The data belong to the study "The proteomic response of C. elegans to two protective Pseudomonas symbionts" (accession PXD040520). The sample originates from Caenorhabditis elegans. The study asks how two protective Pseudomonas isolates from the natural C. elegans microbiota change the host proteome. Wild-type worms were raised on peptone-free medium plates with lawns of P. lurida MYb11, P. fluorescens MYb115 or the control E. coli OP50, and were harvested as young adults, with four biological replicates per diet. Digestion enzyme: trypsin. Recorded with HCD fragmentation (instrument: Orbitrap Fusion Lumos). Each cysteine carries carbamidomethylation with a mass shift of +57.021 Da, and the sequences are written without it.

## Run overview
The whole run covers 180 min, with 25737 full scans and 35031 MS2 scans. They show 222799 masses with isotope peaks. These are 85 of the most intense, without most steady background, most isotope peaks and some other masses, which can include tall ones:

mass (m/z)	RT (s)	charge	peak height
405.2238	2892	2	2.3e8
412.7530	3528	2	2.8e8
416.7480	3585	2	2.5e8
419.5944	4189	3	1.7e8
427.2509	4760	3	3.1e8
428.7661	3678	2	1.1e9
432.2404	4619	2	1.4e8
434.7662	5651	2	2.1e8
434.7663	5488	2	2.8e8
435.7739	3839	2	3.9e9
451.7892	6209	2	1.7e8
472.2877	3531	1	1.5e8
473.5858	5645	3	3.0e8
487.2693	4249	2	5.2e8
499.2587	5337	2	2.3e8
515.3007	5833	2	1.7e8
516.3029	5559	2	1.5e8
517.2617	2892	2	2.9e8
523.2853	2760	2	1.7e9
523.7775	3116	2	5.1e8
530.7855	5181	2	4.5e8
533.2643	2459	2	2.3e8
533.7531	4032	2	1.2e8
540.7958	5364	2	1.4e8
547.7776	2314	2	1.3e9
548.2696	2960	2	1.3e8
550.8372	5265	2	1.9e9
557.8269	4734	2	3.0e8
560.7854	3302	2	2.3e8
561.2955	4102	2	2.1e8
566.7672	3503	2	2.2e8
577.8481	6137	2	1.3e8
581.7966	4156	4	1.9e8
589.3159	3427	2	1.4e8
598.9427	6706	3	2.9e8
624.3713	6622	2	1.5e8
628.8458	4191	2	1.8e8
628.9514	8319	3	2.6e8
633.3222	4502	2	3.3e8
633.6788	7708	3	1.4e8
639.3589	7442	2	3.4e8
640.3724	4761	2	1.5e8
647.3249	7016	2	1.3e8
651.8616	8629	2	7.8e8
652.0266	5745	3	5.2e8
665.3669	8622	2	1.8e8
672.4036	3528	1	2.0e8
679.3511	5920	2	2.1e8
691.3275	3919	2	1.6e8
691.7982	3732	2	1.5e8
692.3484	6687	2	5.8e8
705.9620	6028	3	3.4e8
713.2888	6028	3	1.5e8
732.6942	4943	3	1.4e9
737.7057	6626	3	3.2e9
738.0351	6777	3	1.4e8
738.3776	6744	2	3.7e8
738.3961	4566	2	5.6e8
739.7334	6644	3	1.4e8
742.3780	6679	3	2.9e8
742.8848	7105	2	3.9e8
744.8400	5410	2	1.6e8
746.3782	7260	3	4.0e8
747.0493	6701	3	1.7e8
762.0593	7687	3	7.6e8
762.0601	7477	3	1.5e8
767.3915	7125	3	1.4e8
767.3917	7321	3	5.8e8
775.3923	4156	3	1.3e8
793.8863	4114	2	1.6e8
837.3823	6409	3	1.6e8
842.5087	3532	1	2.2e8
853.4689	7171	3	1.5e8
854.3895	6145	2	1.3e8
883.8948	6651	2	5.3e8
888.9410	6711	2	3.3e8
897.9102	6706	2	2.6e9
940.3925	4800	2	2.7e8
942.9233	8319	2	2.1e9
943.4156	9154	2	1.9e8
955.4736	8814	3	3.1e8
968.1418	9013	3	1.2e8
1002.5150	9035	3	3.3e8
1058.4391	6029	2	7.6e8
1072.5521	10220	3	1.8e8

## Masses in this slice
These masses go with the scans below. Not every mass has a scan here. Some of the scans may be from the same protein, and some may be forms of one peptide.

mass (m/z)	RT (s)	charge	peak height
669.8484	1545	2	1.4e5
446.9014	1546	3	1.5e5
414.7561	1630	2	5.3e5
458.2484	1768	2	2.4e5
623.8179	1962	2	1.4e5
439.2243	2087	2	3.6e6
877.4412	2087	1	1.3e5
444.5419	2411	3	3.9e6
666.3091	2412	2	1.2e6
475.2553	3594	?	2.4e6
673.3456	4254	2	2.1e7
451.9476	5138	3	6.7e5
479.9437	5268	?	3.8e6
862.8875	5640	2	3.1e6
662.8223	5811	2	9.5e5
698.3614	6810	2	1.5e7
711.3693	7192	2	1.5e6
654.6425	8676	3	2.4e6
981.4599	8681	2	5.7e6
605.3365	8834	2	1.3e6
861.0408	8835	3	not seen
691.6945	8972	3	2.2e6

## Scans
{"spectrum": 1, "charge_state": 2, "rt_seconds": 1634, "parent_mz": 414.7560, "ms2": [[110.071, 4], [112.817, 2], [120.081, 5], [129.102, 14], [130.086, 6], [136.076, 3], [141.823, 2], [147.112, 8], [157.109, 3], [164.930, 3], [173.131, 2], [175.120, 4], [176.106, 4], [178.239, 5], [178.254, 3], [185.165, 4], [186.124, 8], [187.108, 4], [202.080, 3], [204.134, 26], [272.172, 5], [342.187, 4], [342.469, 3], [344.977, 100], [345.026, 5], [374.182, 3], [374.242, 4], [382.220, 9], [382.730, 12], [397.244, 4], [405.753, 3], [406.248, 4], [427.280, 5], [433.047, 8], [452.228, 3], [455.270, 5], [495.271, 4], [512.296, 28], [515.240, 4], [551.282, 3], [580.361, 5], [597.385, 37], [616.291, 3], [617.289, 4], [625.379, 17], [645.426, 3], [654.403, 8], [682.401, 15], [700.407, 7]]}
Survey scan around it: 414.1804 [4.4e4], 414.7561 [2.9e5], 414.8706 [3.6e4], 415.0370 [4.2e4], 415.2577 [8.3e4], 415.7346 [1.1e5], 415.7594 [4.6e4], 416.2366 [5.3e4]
Candidate: RQGLGLGK, probability 0.99
Protein: Histidine phosphatase family protein (acp-6, Q9GUF2)
Peak assignments: 147.112 -> y1 +K, 204.134 -> y2 +G, 374.242 -> y4 +GL, 342.187 -> b3 +RQG, 455.270 -> b4 +L, 512.296 -> b5 +G, 625.379 -> b6 +L, 682.401 -> b7 +G, 129.102 -> y1-18, 130.086 -> y1-17, 186.124 -> y2-18, 187.108 -> y2-17, 495.271 -> b5-17, 427.280 -> a4, 597.385 -> a6, 654.403 -> a7, 405.753 -> precursor-18^2, 406.248 -> precursor-17^2

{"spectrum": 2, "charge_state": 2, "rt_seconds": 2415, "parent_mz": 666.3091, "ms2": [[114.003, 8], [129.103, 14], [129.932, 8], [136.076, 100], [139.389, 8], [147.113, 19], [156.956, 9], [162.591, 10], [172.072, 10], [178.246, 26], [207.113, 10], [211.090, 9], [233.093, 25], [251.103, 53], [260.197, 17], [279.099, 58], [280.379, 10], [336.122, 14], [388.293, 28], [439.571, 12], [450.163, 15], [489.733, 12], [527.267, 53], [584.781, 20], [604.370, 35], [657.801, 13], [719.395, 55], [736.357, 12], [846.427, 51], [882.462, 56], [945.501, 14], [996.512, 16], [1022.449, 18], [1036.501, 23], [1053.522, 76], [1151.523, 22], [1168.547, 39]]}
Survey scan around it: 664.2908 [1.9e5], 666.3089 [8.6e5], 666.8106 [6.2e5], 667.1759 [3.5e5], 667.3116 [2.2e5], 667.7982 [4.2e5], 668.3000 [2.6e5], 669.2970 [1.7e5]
Candidate: YDGNYDTDKIK, probability 0.99
Protein: Protein disulfide-isomerase (pdi-3, G5ED07)
Peak assignments: 147.113 -> y1 +K, 260.197 -> y2 +I, 388.293 -> y3 +K, 604.370 -> y5 +TD, 719.395 -> y6 +D, 882.462 -> y7 +Y, 996.512 -> y8 +N, 1053.522 -> y9 +G, 527.267 -> y9^2, 1168.547 -> y10 +D, 584.781 -> y10^2, 279.099 -> b2 +YD, 336.122 -> b3 +G, 450.163 -> b4 +N, 129.103 -> y1-18, 1036.501 -> y9-17, 1151.523 -> y10-17, 251.103 -> a2, 657.801 -> precursor-17^2, 172.072 -> int GN, 136.076 -> immonium Y

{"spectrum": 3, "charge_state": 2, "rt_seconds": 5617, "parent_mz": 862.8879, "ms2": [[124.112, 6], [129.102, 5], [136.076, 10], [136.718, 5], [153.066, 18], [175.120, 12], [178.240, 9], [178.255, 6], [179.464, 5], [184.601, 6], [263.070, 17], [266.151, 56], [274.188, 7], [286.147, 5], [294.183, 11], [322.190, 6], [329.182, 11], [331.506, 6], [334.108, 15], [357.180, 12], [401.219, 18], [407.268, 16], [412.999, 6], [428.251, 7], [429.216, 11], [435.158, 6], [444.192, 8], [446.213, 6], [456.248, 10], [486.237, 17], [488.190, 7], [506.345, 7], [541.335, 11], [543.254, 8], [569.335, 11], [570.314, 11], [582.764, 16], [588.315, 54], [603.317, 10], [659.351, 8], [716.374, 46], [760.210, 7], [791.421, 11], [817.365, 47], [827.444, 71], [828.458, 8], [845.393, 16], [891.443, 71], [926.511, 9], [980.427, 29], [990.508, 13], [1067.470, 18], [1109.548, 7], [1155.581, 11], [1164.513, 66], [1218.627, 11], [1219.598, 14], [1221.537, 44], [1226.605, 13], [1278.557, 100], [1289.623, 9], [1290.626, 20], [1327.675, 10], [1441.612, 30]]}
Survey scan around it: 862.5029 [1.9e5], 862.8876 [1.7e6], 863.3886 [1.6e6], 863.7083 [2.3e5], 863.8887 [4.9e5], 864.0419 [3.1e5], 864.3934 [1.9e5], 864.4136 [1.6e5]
Candidate: M[+15.9949]DATANDVPPM[+15.9949]FEVR, probability 0.99
Protein: Protein disulfide-isomerase (pdi-3, G5ED07)
Peak assignments: 175.120 -> y1 +R, 274.188 -> y2 +V, 891.443 -> y7, 990.508 -> y8 +V, 1290.626 -> y11 +AND, 263.070 -> b2 +M[+15.9949]D, 334.108 -> b3 +A, 435.158 -> b4 +T, 827.444 -> y7-64, 926.511 -> y8-64, 1155.581 -> y10-64, 1327.675 -> y12-64

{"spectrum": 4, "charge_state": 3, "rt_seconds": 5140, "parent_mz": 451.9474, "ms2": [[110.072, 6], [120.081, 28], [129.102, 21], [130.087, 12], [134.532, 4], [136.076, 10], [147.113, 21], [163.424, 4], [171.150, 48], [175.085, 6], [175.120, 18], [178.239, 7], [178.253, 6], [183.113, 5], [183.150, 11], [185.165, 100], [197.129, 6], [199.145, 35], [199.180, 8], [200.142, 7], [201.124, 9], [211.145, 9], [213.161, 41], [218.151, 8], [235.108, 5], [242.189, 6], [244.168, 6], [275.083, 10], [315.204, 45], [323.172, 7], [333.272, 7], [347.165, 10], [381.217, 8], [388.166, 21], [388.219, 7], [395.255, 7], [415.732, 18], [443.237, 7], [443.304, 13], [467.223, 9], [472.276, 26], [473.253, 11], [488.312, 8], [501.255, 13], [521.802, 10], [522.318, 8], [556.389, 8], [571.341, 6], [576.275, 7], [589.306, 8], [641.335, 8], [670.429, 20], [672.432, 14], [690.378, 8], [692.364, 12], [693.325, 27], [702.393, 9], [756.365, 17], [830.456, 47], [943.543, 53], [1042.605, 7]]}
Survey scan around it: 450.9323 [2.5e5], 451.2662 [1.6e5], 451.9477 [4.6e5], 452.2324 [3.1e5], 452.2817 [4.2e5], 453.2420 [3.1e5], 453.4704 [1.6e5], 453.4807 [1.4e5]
Candidate: LVVVLCNLKPAK, probability 0.99
Protein: Methionine--tRNA ligase, cytoplasmic (mars-1, Q20970)
Peak assignments: 147.113 -> y1 +K, 218.151 -> y2 +A, 315.204 -> y3 +P, 443.304 -> y4 +K, 556.389 -> y5 +L, 670.429 -> y6 +N, 830.456 -> y7 +C, 415.732 -> y7^2, 943.543 -> y8 +L, 472.276 -> y8^2, 1042.605 -> y9 +V, 521.802 -> y9^2, 571.341 -> y10^2 +V, 213.161 -> b2 +LV, 129.102 -> y1-18, 130.087 -> y1-17, 201.124 -> y2-17, 185.165 -> a2, 171.150 -> int VV-28, 199.145 -> int VV, 242.189 -> int LK, 275.083 -> int CN, 388.166 -> int LCN

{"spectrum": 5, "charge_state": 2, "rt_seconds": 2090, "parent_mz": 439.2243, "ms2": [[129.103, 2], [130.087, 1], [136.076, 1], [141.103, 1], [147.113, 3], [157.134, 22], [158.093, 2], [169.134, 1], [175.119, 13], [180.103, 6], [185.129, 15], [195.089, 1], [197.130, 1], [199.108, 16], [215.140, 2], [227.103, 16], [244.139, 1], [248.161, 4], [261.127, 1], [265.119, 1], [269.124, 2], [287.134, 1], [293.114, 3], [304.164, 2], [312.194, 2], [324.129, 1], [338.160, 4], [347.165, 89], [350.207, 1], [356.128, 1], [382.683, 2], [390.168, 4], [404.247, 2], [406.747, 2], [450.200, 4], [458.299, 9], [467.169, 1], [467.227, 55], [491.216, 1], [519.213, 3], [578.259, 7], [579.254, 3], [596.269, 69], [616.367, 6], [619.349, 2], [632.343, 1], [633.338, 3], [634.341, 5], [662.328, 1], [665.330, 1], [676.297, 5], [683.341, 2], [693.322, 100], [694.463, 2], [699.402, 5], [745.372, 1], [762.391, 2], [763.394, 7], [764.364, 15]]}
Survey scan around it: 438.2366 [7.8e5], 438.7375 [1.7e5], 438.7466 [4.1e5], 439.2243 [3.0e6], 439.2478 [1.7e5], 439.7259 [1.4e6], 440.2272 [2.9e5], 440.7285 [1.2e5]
Candidate: IAPEYER, probability 0.99
Protein: Protein disulfide-isomerase (pdi-3, G5ED07)
Peak assignments: 175.119 -> y1 +R, 304.164 -> y2 +E, 467.227 -> y3 +Y, 596.269 -> y4 +E, 693.322 -> y5 +P, 347.165 -> y5^2, 764.364 -> y6 +A, 382.683 -> y6^2, 185.129 -> b2 +IA, 158.093 -> y1-17, 287.134 -> y2-17, 450.200 -> y3-17, 578.259 -> y4-18, 676.297 -> y5-17, 338.160 -> y5-18^2, 157.134 -> a2, 199.108 -> int PE-28, 227.103 -> int PE, 265.119 -> int EY-28, 293.114 -> int EY, 390.168 -> int PEY, 519.213 -> int PEYE, 136.076 -> immonium Y

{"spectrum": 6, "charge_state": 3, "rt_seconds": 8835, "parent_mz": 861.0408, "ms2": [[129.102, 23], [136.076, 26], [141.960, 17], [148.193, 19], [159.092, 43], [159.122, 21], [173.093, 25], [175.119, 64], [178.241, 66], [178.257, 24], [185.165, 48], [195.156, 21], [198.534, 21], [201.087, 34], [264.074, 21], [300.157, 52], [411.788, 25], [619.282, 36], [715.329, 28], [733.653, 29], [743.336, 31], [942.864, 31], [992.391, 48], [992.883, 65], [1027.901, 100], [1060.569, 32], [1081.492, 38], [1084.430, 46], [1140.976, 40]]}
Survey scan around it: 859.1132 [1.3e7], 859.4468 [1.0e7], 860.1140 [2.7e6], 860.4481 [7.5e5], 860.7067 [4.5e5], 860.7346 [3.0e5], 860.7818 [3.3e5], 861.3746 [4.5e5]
Candidate: none found

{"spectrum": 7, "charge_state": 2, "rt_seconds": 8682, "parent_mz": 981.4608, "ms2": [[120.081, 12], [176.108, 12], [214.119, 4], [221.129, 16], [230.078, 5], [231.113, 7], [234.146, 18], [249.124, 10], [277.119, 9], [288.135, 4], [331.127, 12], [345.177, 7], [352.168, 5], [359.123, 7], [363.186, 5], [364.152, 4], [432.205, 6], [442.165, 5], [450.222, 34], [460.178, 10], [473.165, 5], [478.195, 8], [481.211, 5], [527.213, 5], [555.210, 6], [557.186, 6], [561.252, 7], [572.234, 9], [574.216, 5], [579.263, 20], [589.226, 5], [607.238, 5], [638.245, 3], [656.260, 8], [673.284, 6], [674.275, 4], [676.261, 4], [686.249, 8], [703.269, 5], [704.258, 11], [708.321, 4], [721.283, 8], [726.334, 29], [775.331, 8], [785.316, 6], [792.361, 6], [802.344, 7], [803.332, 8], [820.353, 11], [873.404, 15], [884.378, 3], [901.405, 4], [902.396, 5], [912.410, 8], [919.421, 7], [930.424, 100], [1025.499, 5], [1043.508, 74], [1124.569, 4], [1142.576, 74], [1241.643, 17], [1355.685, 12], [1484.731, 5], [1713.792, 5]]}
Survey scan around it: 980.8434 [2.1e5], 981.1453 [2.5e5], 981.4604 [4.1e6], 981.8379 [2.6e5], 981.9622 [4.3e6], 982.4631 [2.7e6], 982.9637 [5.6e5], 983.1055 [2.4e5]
Candidate: FTGGDENVVIGFFESESK, probability 0.99
Protein: Protein disulfide-isomerase (pdi-3, G5ED07)
Peak assignments: 234.146 -> y2 +SK, 363.186 -> y3 +E, 450.222 -> y4 +S, 579.263 -> y5 +E, 726.334 -> y6 +F, 873.404 -> y7 +F, 930.424 -> y8 +G, 1043.508 -> y9 +I, 1142.576 -> y10 +V, 1241.643 -> y11 +V, 1355.685 -> y12 +N, 1484.731 -> y13 +E, 1713.792 -> y16 +GGD, 249.124 -> b2 +FT, 478.195 -> b5 +GGD, 607.238 -> b6 +E, 721.283 -> b7 +N, 820.353 -> b8 +V, 919.421 -> b9 +V, 345.177 -> y3-18, 561.252 -> y5-18, 708.321 -> y6-18, 912.410 -> y8-18, 1025.499 -> y9-18, 1124.569 -> y10-18, 231.113 -> b2-18, 288.135 -> b3-18, 589.226 -> b6-18, 703.269 -> b7-18, 704.258 -> b7-17, 802.344 -> b8-18, 901.405 -> b9-18, 902.396 -> b9-17, 221.129 -> a2, 792.361 -> a8, 214.119 -> int NV, 230.078 -> int GGD, 277.119 -> int FE, 331.127 -> int TGGD, 352.168 -> int GFF, 359.123 -> int DEN, 364.152 -> int FES, 481.211 -> int GFFE, 120.081 -> immonium F

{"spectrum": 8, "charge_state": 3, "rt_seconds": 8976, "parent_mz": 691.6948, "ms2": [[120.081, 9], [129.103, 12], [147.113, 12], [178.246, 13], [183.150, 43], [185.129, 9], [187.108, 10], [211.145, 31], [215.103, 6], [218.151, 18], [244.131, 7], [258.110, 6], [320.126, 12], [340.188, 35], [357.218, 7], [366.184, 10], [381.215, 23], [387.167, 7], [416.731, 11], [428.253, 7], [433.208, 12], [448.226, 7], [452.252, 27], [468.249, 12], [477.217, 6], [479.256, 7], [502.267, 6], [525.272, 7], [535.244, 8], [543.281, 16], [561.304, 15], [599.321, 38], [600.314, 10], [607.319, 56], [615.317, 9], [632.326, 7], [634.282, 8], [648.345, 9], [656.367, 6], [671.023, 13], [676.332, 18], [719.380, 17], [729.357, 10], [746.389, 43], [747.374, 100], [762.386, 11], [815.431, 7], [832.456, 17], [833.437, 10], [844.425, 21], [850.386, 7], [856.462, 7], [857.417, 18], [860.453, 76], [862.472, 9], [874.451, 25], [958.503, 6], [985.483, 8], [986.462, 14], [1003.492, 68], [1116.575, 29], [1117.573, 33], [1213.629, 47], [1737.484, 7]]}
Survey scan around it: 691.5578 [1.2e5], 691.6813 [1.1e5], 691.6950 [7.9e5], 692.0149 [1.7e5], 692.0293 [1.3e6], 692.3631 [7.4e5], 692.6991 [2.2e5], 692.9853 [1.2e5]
Candidate: LADKDGFIPLEQFFAYAK, probability 0.99
Protein: Histidine phosphatase family protein (acp-6, Q9GUF2)
Peak assignments: 147.113 -> y1 +K, 218.151 -> y2 +A, 381.215 -> y3 +Y, 452.252 -> y4 +A, 599.321 -> y5 +F, 746.389 -> y6 +F, 874.451 -> y7 +Q, 1003.492 -> y8 +E, 1116.575 -> y9 +L, 1213.629 -> y10 +P, 607.319 -> y10^2, 185.129 -> b2 +LA, 428.253 -> b4 +DK, 543.281 -> b5 +D, 747.374 -> b7 +GF, 860.453 -> b8 +I, 479.256 -> b9^2 +P, 600.314 -> b11^2 +LE, 129.103 -> y1-18, 857.417 -> y7-17, 985.483 -> y8-18, 986.462 -> y8-17, 525.272 -> b5-18, 729.357 -> b7-18, 719.380 -> a7, 832.456 -> a8, 183.150 -> int IP-28, 211.145 -> int IP, 244.131 -> int DK, 258.110 -> int EQ, 320.126 -> int DGF, 340.188 -> int PLE, 366.184 -> int FFA, 433.208 -> int DGFI, 468.249 -> int PLEQ, 615.317 -> int PLEQF, 762.386 -> int PLEQFF, 120.081 -> immonium F, 1117.573 -> y9 M+1

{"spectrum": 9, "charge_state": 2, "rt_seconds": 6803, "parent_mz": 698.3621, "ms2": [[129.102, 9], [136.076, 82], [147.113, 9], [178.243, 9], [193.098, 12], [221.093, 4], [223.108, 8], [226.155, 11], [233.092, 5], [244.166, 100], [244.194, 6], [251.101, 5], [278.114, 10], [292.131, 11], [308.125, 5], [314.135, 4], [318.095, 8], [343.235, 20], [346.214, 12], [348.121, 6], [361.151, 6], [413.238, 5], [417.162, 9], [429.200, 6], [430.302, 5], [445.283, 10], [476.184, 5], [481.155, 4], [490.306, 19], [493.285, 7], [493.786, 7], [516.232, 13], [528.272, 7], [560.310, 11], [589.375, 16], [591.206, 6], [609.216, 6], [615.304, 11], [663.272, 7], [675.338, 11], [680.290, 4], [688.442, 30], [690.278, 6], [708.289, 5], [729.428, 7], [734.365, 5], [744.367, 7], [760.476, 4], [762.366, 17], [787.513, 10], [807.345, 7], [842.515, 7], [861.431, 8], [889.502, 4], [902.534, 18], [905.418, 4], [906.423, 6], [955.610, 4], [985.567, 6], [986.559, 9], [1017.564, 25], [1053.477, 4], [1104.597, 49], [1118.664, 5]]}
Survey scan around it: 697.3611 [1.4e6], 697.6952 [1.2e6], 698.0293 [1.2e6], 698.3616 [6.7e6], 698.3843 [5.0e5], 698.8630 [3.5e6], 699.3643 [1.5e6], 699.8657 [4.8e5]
Candidate: AGYSDDVVVFVPK, probability 0.99
Protein: Protein disulfide-isomerase (pdi-3, G5ED07)
Peak assignments: 147.113 -> y1 +K, 244.166 -> y2 +P, 343.235 -> y3 +V, 490.306 -> y4 +F, 589.375 -> y5 +V, 688.442 -> y6 +V, 787.513 -> y7 +V, 902.534 -> y8 +D, 1017.564 -> y9 +D, 1104.597 -> y10 +S, 292.131 -> b3 +AGY, 609.216 -> b6 +SDD, 708.289 -> b7 +V, 807.345 -> b8 +V, 906.423 -> b9 +V, 1053.477 -> b10 +F, 129.102 -> y1-18, 226.155 -> y2-18, 361.151 -> b4-18, 476.184 -> b5-18, 591.206 -> b6-18, 690.278 -> b7-18, 680.290 -> a7, 193.098 -> int GY-28, 221.093 -> int GY, 223.108 -> int YS-28, 233.092 -> int YS-18, 251.101 -> int YS, 308.125 -> int GYS, 318.095 -> int SDD, 346.214 -> int VVF, 413.238 -> int DVVV, 417.162 -> int SDDV, 429.200 -> int DDVV, 445.283 -> int VVVF, 481.155 -> int YSDD, 136.076 -> immonium Y

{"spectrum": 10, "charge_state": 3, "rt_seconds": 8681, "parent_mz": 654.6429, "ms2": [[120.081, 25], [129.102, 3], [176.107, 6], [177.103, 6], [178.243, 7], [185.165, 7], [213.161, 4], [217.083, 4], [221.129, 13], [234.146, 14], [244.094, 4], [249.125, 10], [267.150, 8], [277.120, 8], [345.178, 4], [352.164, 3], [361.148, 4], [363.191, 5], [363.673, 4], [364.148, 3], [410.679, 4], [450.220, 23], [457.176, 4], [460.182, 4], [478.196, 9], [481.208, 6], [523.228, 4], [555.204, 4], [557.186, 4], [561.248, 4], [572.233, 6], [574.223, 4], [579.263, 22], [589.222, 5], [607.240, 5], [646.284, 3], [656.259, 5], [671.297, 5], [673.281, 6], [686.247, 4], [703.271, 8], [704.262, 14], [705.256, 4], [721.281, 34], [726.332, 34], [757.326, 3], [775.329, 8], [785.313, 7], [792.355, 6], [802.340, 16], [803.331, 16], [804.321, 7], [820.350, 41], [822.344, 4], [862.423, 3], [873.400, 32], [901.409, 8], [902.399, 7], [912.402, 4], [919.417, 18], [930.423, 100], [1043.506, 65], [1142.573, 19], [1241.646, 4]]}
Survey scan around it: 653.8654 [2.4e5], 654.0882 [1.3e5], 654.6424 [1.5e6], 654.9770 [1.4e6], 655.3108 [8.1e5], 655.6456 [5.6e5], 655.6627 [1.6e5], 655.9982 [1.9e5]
The same neutral mass as scan 7, at another charge and at about the same time. The peaks in common include that scan's y4, y5, y6, y7, y8, y9, y10 and y11.
Candidate: FTGGDENVVIGFFESESK, probability 0.99
Protein: Protein disulfide-isomerase (pdi-3, G5ED07)
Peak assignments: 234.146 -> y2 +SK, 363.191 -> y3 +E, 450.220 -> y4 +S, 579.263 -> y5 +E, 726.332 -> y6 +F, 363.673 -> y6^2, 873.400 -> y7 +F, 930.423 -> y8 +G, 1043.506 -> y9 +I, 1142.573 -> y10 +V, 1241.646 -> y11 +V, 249.125 -> b2 +FT, 478.196 -> b5 +GGD, 607.240 -> b6 +E, 721.281 -> b7 +N, 820.350 -> b8 +V, 919.417 -> b9 +V, 129.102 -> y1-18, 345.178 -> y3-18, 561.248 -> y5-18, 460.182 -> b5-18, 589.222 -> b6-18, 703.271 -> b7-18, 802.340 -> b8-18, 901.409 -> b9-18, 902.399 -> b9-17, 221.129 -> a2, 792.355 -> a8, 185.165 -> int VI-28, 213.161 -> int VI, 217.083 -> int ES, 244.094 -> int EN, 277.120 -> int FE, 352.164 -> int GFF, 481.208 -> int GFFE, 120.081 -> immonium F

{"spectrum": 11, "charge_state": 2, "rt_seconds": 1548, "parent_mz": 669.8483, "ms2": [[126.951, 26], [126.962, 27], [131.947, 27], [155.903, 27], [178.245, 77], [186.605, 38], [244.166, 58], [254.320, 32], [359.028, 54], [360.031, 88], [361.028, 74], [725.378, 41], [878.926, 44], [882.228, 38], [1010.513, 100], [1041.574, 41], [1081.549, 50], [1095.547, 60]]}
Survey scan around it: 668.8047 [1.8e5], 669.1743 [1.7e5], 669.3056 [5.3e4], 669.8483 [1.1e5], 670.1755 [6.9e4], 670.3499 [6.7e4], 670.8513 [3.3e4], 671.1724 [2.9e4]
Candidate: KEAPSTPAPSEPK, probability 0.90
Protein: Methionine--tRNA ligase, cytoplasmic (mars-1, Q20970)
Peak assignments: 244.166 -> y2 +PK, 725.378 -> y7, 1010.513 -> y10 +PST, 1081.549 -> y11 +A, 1095.547 -> b11

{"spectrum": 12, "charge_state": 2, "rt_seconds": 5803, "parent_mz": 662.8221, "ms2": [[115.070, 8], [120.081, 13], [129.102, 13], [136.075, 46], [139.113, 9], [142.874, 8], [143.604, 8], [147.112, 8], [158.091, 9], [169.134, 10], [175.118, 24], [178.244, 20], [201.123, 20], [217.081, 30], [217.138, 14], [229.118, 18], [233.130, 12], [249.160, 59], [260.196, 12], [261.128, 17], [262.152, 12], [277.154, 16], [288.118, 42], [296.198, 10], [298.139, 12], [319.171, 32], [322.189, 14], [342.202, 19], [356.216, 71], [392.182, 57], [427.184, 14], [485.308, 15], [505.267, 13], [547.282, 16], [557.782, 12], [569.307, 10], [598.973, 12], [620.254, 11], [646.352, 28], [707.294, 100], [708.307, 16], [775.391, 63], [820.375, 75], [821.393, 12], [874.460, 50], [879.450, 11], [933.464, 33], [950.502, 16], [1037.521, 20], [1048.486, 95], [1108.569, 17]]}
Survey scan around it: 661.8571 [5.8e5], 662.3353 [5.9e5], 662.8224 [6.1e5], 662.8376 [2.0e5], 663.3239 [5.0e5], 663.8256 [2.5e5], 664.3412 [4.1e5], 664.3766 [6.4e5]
Candidate: TDAYVEVLDGSR, probability 0.99
Protein: Suppressor of Ty 6 homolog (emb-5, P34703)
Peak assignments: 175.118 -> y1 +R, 262.152 -> y2 +S, 319.171 -> y3 +G, 547.282 -> y5 +LD, 646.352 -> y6 +V, 775.391 -> y7 +E, 874.460 -> y8 +V, 1037.521 -> y9 +Y, 1108.569 -> y10 +A, 217.081 -> b2 +TD, 288.118 -> b3 +A, 158.091 -> y1-17, 342.202 -> int EVL, 392.182 -> int YVE, 136.075 -> immonium Y

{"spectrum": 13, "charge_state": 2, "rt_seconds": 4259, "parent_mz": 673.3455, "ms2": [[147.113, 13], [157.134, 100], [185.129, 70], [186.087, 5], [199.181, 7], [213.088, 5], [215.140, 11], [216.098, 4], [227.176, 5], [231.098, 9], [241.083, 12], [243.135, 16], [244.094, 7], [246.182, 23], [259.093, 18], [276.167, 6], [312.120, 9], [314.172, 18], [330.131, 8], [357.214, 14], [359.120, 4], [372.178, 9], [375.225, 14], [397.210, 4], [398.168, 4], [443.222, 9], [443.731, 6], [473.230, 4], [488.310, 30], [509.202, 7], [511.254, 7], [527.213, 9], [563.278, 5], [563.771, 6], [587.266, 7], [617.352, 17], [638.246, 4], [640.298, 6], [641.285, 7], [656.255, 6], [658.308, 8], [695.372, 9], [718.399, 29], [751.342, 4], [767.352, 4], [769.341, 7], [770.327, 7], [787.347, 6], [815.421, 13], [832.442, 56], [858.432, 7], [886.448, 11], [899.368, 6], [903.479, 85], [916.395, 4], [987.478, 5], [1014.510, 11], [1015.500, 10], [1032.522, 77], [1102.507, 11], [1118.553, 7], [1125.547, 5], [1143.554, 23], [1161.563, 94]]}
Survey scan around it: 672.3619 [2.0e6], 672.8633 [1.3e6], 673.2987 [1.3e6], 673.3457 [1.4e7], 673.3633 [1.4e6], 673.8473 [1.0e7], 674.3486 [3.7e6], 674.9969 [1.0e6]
Candidate: ALEEANTELEVK, probability 0.99
Protein: Keratin, type I cytoskeletal 17 (KRT17, Q04695, Homo sapiens) (or a close relative), a common contaminant
Peak assignments: 147.113 -> y1 +K, 246.182 -> y2 +V, 375.225 -> y3 +E, 488.310 -> y4 +L, 617.352 -> y5 +E, 718.399 -> y6 +T, 832.442 -> y7 +N, 903.479 -> y8 +A, 1032.522 -> y9 +E, 1161.563 -> y10 +E, 185.129 -> b2 +AL, 314.172 -> b3 +E, 357.214 -> y3-18, 815.421 -> y7-17, 886.448 -> y8-17, 443.731 -> y8-17^2, 1014.510 -> y9-18, 1015.500 -> y9-17, 1143.554 -> y10-18, 157.134 -> a2, 186.087 -> int AN, 213.088 -> int TE-18, 215.140 -> int LE-28, 216.098 -> int NT, 231.098 -> int TE, 241.083 -> int EE-18, 243.135 -> int LE, 259.093 -> int EE, 312.120 -> int EEA-18, 330.131 -> int EEA, 372.178 -> int LEE

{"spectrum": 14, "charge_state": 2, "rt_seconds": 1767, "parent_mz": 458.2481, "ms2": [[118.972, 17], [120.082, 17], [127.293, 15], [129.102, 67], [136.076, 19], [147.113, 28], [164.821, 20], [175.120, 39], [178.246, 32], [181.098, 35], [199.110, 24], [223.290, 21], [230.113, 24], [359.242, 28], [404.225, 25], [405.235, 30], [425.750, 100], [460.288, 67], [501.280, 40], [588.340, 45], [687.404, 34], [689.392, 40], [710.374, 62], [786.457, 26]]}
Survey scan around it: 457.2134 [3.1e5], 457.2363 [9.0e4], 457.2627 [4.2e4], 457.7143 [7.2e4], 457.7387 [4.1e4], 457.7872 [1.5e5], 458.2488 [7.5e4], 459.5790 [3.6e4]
Candidate: EPTQTALR, probability 0.99
Protein: RNA-binding protein NOB1 (nobh-1, Q9N3D3)
Peak assignments: 175.120 -> y1 +R, 359.242 -> y3 +AL, 460.288 -> y4 +T, 588.340 -> y5 +Q, 689.392 -> y6 +T, 786.457 -> y7 +P, 199.110 -> a2

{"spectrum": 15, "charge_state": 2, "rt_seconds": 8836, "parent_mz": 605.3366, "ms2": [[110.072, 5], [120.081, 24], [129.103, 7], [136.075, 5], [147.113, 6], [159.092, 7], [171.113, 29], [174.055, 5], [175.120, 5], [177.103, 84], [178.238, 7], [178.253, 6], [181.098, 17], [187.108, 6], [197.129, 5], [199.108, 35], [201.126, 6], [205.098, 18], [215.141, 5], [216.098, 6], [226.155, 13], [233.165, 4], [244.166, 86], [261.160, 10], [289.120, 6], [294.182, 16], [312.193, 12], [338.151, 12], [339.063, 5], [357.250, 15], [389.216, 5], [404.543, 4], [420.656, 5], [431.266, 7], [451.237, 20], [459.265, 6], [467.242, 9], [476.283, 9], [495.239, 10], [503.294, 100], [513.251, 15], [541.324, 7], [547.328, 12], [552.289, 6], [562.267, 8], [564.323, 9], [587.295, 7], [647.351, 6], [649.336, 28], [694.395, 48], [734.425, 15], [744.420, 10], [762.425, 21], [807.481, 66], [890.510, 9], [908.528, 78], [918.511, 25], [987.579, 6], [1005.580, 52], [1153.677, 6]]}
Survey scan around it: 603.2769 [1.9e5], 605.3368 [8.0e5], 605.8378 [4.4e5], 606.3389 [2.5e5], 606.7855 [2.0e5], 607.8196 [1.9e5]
Candidate: GFPTLFW[+3.9949]LPK, probability 0.90
Protein: Protein disulfide-isomerase (pdi-3, G5ED07)
Peak assignments: 147.113 -> y1 +K, 244.166 -> y2 +P, 357.250 -> y3 +L, 547.328 -> y4 +W[+3.9949], 694.395 -> y5 +F, 807.481 -> y6 +L, 908.528 -> y7 +T, 1005.580 -> y8 +P, 503.294 -> y8^2, 205.098 -> b2 +GF, 129.103 -> y1-18, 226.155 -> y2-18, 890.510 -> y7-18, 987.579 -> y8-18, 177.103 -> a2, 171.113 -> int PT-28, 181.098 -> int PT-18, 197.129 -> int TL-18, 199.108 -> int PT, 215.141 -> int TL, 233.165 -> int LF-28, 261.160 -> int LF, 294.182 -> int PTL-18, 312.193 -> int PTL, 338.151 -> int FW[+3.9949], 451.237 -> int LFW[+3.9949], 459.265 -> int FPTL, 564.323 -> int LFW[+3.9949]L, 649.336 -> int PTLFW[+3.9949], 762.425 -> int PTLFW[+3.9949]L, 120.081 -> immonium F, 159.092 -> immonium W

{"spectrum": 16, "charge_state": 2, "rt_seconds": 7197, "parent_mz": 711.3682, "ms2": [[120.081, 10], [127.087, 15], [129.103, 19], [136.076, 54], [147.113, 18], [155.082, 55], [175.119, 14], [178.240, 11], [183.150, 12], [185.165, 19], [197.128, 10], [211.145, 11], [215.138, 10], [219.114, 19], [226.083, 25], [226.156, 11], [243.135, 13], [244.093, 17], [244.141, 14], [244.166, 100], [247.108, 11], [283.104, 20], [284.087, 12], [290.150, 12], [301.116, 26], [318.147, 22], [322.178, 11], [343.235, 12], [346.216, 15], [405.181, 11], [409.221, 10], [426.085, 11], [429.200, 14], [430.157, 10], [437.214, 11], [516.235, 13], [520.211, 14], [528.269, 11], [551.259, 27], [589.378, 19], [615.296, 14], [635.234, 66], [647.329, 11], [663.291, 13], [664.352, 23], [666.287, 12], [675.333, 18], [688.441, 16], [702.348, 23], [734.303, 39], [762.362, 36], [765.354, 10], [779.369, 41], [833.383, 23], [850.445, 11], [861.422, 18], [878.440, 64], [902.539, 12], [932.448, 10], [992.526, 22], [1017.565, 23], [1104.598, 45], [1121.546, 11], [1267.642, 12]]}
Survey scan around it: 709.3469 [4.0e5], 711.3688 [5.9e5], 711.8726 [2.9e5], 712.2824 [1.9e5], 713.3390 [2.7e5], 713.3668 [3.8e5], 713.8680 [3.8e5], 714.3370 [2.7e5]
Compared with scan 9, this peptide measures about 26.01 Da heavier. Recurring here: that scan's y1, y2, y3, y5, y6, y8, y9 and y10. Moved by the same mass: scan 9's b3 to 318.147, b6 to 635.234, b7 to 734.303, b9 to 932.448.
Candidate: [+26.0157]-AGYSDDVVVFVPK, probability 0.90
Protein: Protein disulfide-isomerase (pdi-3, G5ED07)
Peak assignments: 147.113 -> y1 +K, 244.166 -> y2 +P, 343.235 -> y3 +V, 589.378 -> y5 +VF, 688.441 -> y6 +V, 902.539 -> y8 +DV, 1017.565 -> y9 +D, 1104.598 -> y10 +S, 1267.642 -> y11 +Y, 155.082 -> b2 +[+26.0157]-AG, 318.147 -> b3 +Y, 405.181 -> b4 +S, 520.211 -> b5 +D, 635.234 -> b6 +D, 734.303 -> b7 +V, 833.383 -> b8 +V, 932.448 -> b9 +V, 129.103 -> y1-18, 226.156 -> y2-18, 127.087 -> a2, 290.150 -> a3, 197.128 -> int VP, 346.216 -> int VVF, 429.200 -> int DDVV, 120.081 -> immonium F, 136.076 -> immonium Y

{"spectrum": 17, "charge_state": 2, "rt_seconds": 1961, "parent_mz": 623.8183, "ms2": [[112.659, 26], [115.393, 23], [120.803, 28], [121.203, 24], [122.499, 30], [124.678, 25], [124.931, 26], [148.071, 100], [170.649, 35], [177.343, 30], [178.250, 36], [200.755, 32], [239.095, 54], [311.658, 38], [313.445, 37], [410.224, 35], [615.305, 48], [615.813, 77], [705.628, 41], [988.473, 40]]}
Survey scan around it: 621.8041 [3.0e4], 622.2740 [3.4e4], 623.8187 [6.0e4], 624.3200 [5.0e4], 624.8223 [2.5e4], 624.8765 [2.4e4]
Candidate: unknown

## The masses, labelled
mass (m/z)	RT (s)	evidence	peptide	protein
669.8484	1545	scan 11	KEAPSTPAPSEPK	mars-1
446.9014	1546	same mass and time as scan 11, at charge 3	KEAPSTPAPSEPK	mars-1
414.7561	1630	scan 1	RQGLGLGK	acp-6
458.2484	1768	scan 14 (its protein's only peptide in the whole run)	EPTQTALR	nobh-1 (rests on one peptide)
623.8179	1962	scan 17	no label	-
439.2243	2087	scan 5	IAPEYER	pdi-3
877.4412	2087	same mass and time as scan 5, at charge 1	IAPEYER	pdi-3
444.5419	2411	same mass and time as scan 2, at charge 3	YDGNYDTDKIK	pdi-3
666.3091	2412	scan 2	YDGNYDTDKIK	pdi-3
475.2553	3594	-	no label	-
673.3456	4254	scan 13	ALEEANTELEVK	KRT17 of Homo sapiens (or a close relative), a contaminant
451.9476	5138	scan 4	LVVVLCNLKPAK	mars-1
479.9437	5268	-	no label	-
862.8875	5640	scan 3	M[+15.9949]DATANDVPPM[+15.9949]FEVR	pdi-3
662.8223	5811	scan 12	TDAYVEVLDGSR	emb-5
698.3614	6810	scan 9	AGYSDDVVVFVPK	pdi-3
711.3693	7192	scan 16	[+26.0157]-AGYSDDVVVFVPK	pdi-3
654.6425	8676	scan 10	FTGGDENVVIGFFESESK	pdi-3
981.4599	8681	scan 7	FTGGDENVVIGFFESESK	pdi-3
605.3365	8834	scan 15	GFPTLFW[+3.9949]LPK	pdi-3
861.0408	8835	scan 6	no label	-
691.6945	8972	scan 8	LADKDGFIPLEQFFAYAK	acp-6

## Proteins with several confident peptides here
- Scans 1 and 8: 2 peptides of Histidine phosphatase family protein (acp-6, Q9GUF2). These scans cover residues 69-76 and 350-367 of its 381 residues.
- Scans 2, 3, 5, 7, 9, 10, 15 and 16: 6 peptides of Protein disulfide-isomerase (pdi-3, G5ED07). These scans cover residues 55-61, 143-160, 190-202, 215-225 and 419-443 of its 488 residues.
- Scans 4 and 11: 2 peptides of Methionine--tRNA ligase, cytoplasmic (mars-1, Q20970). These scans cover residues 722-734 and 811-822 of its 917 residues.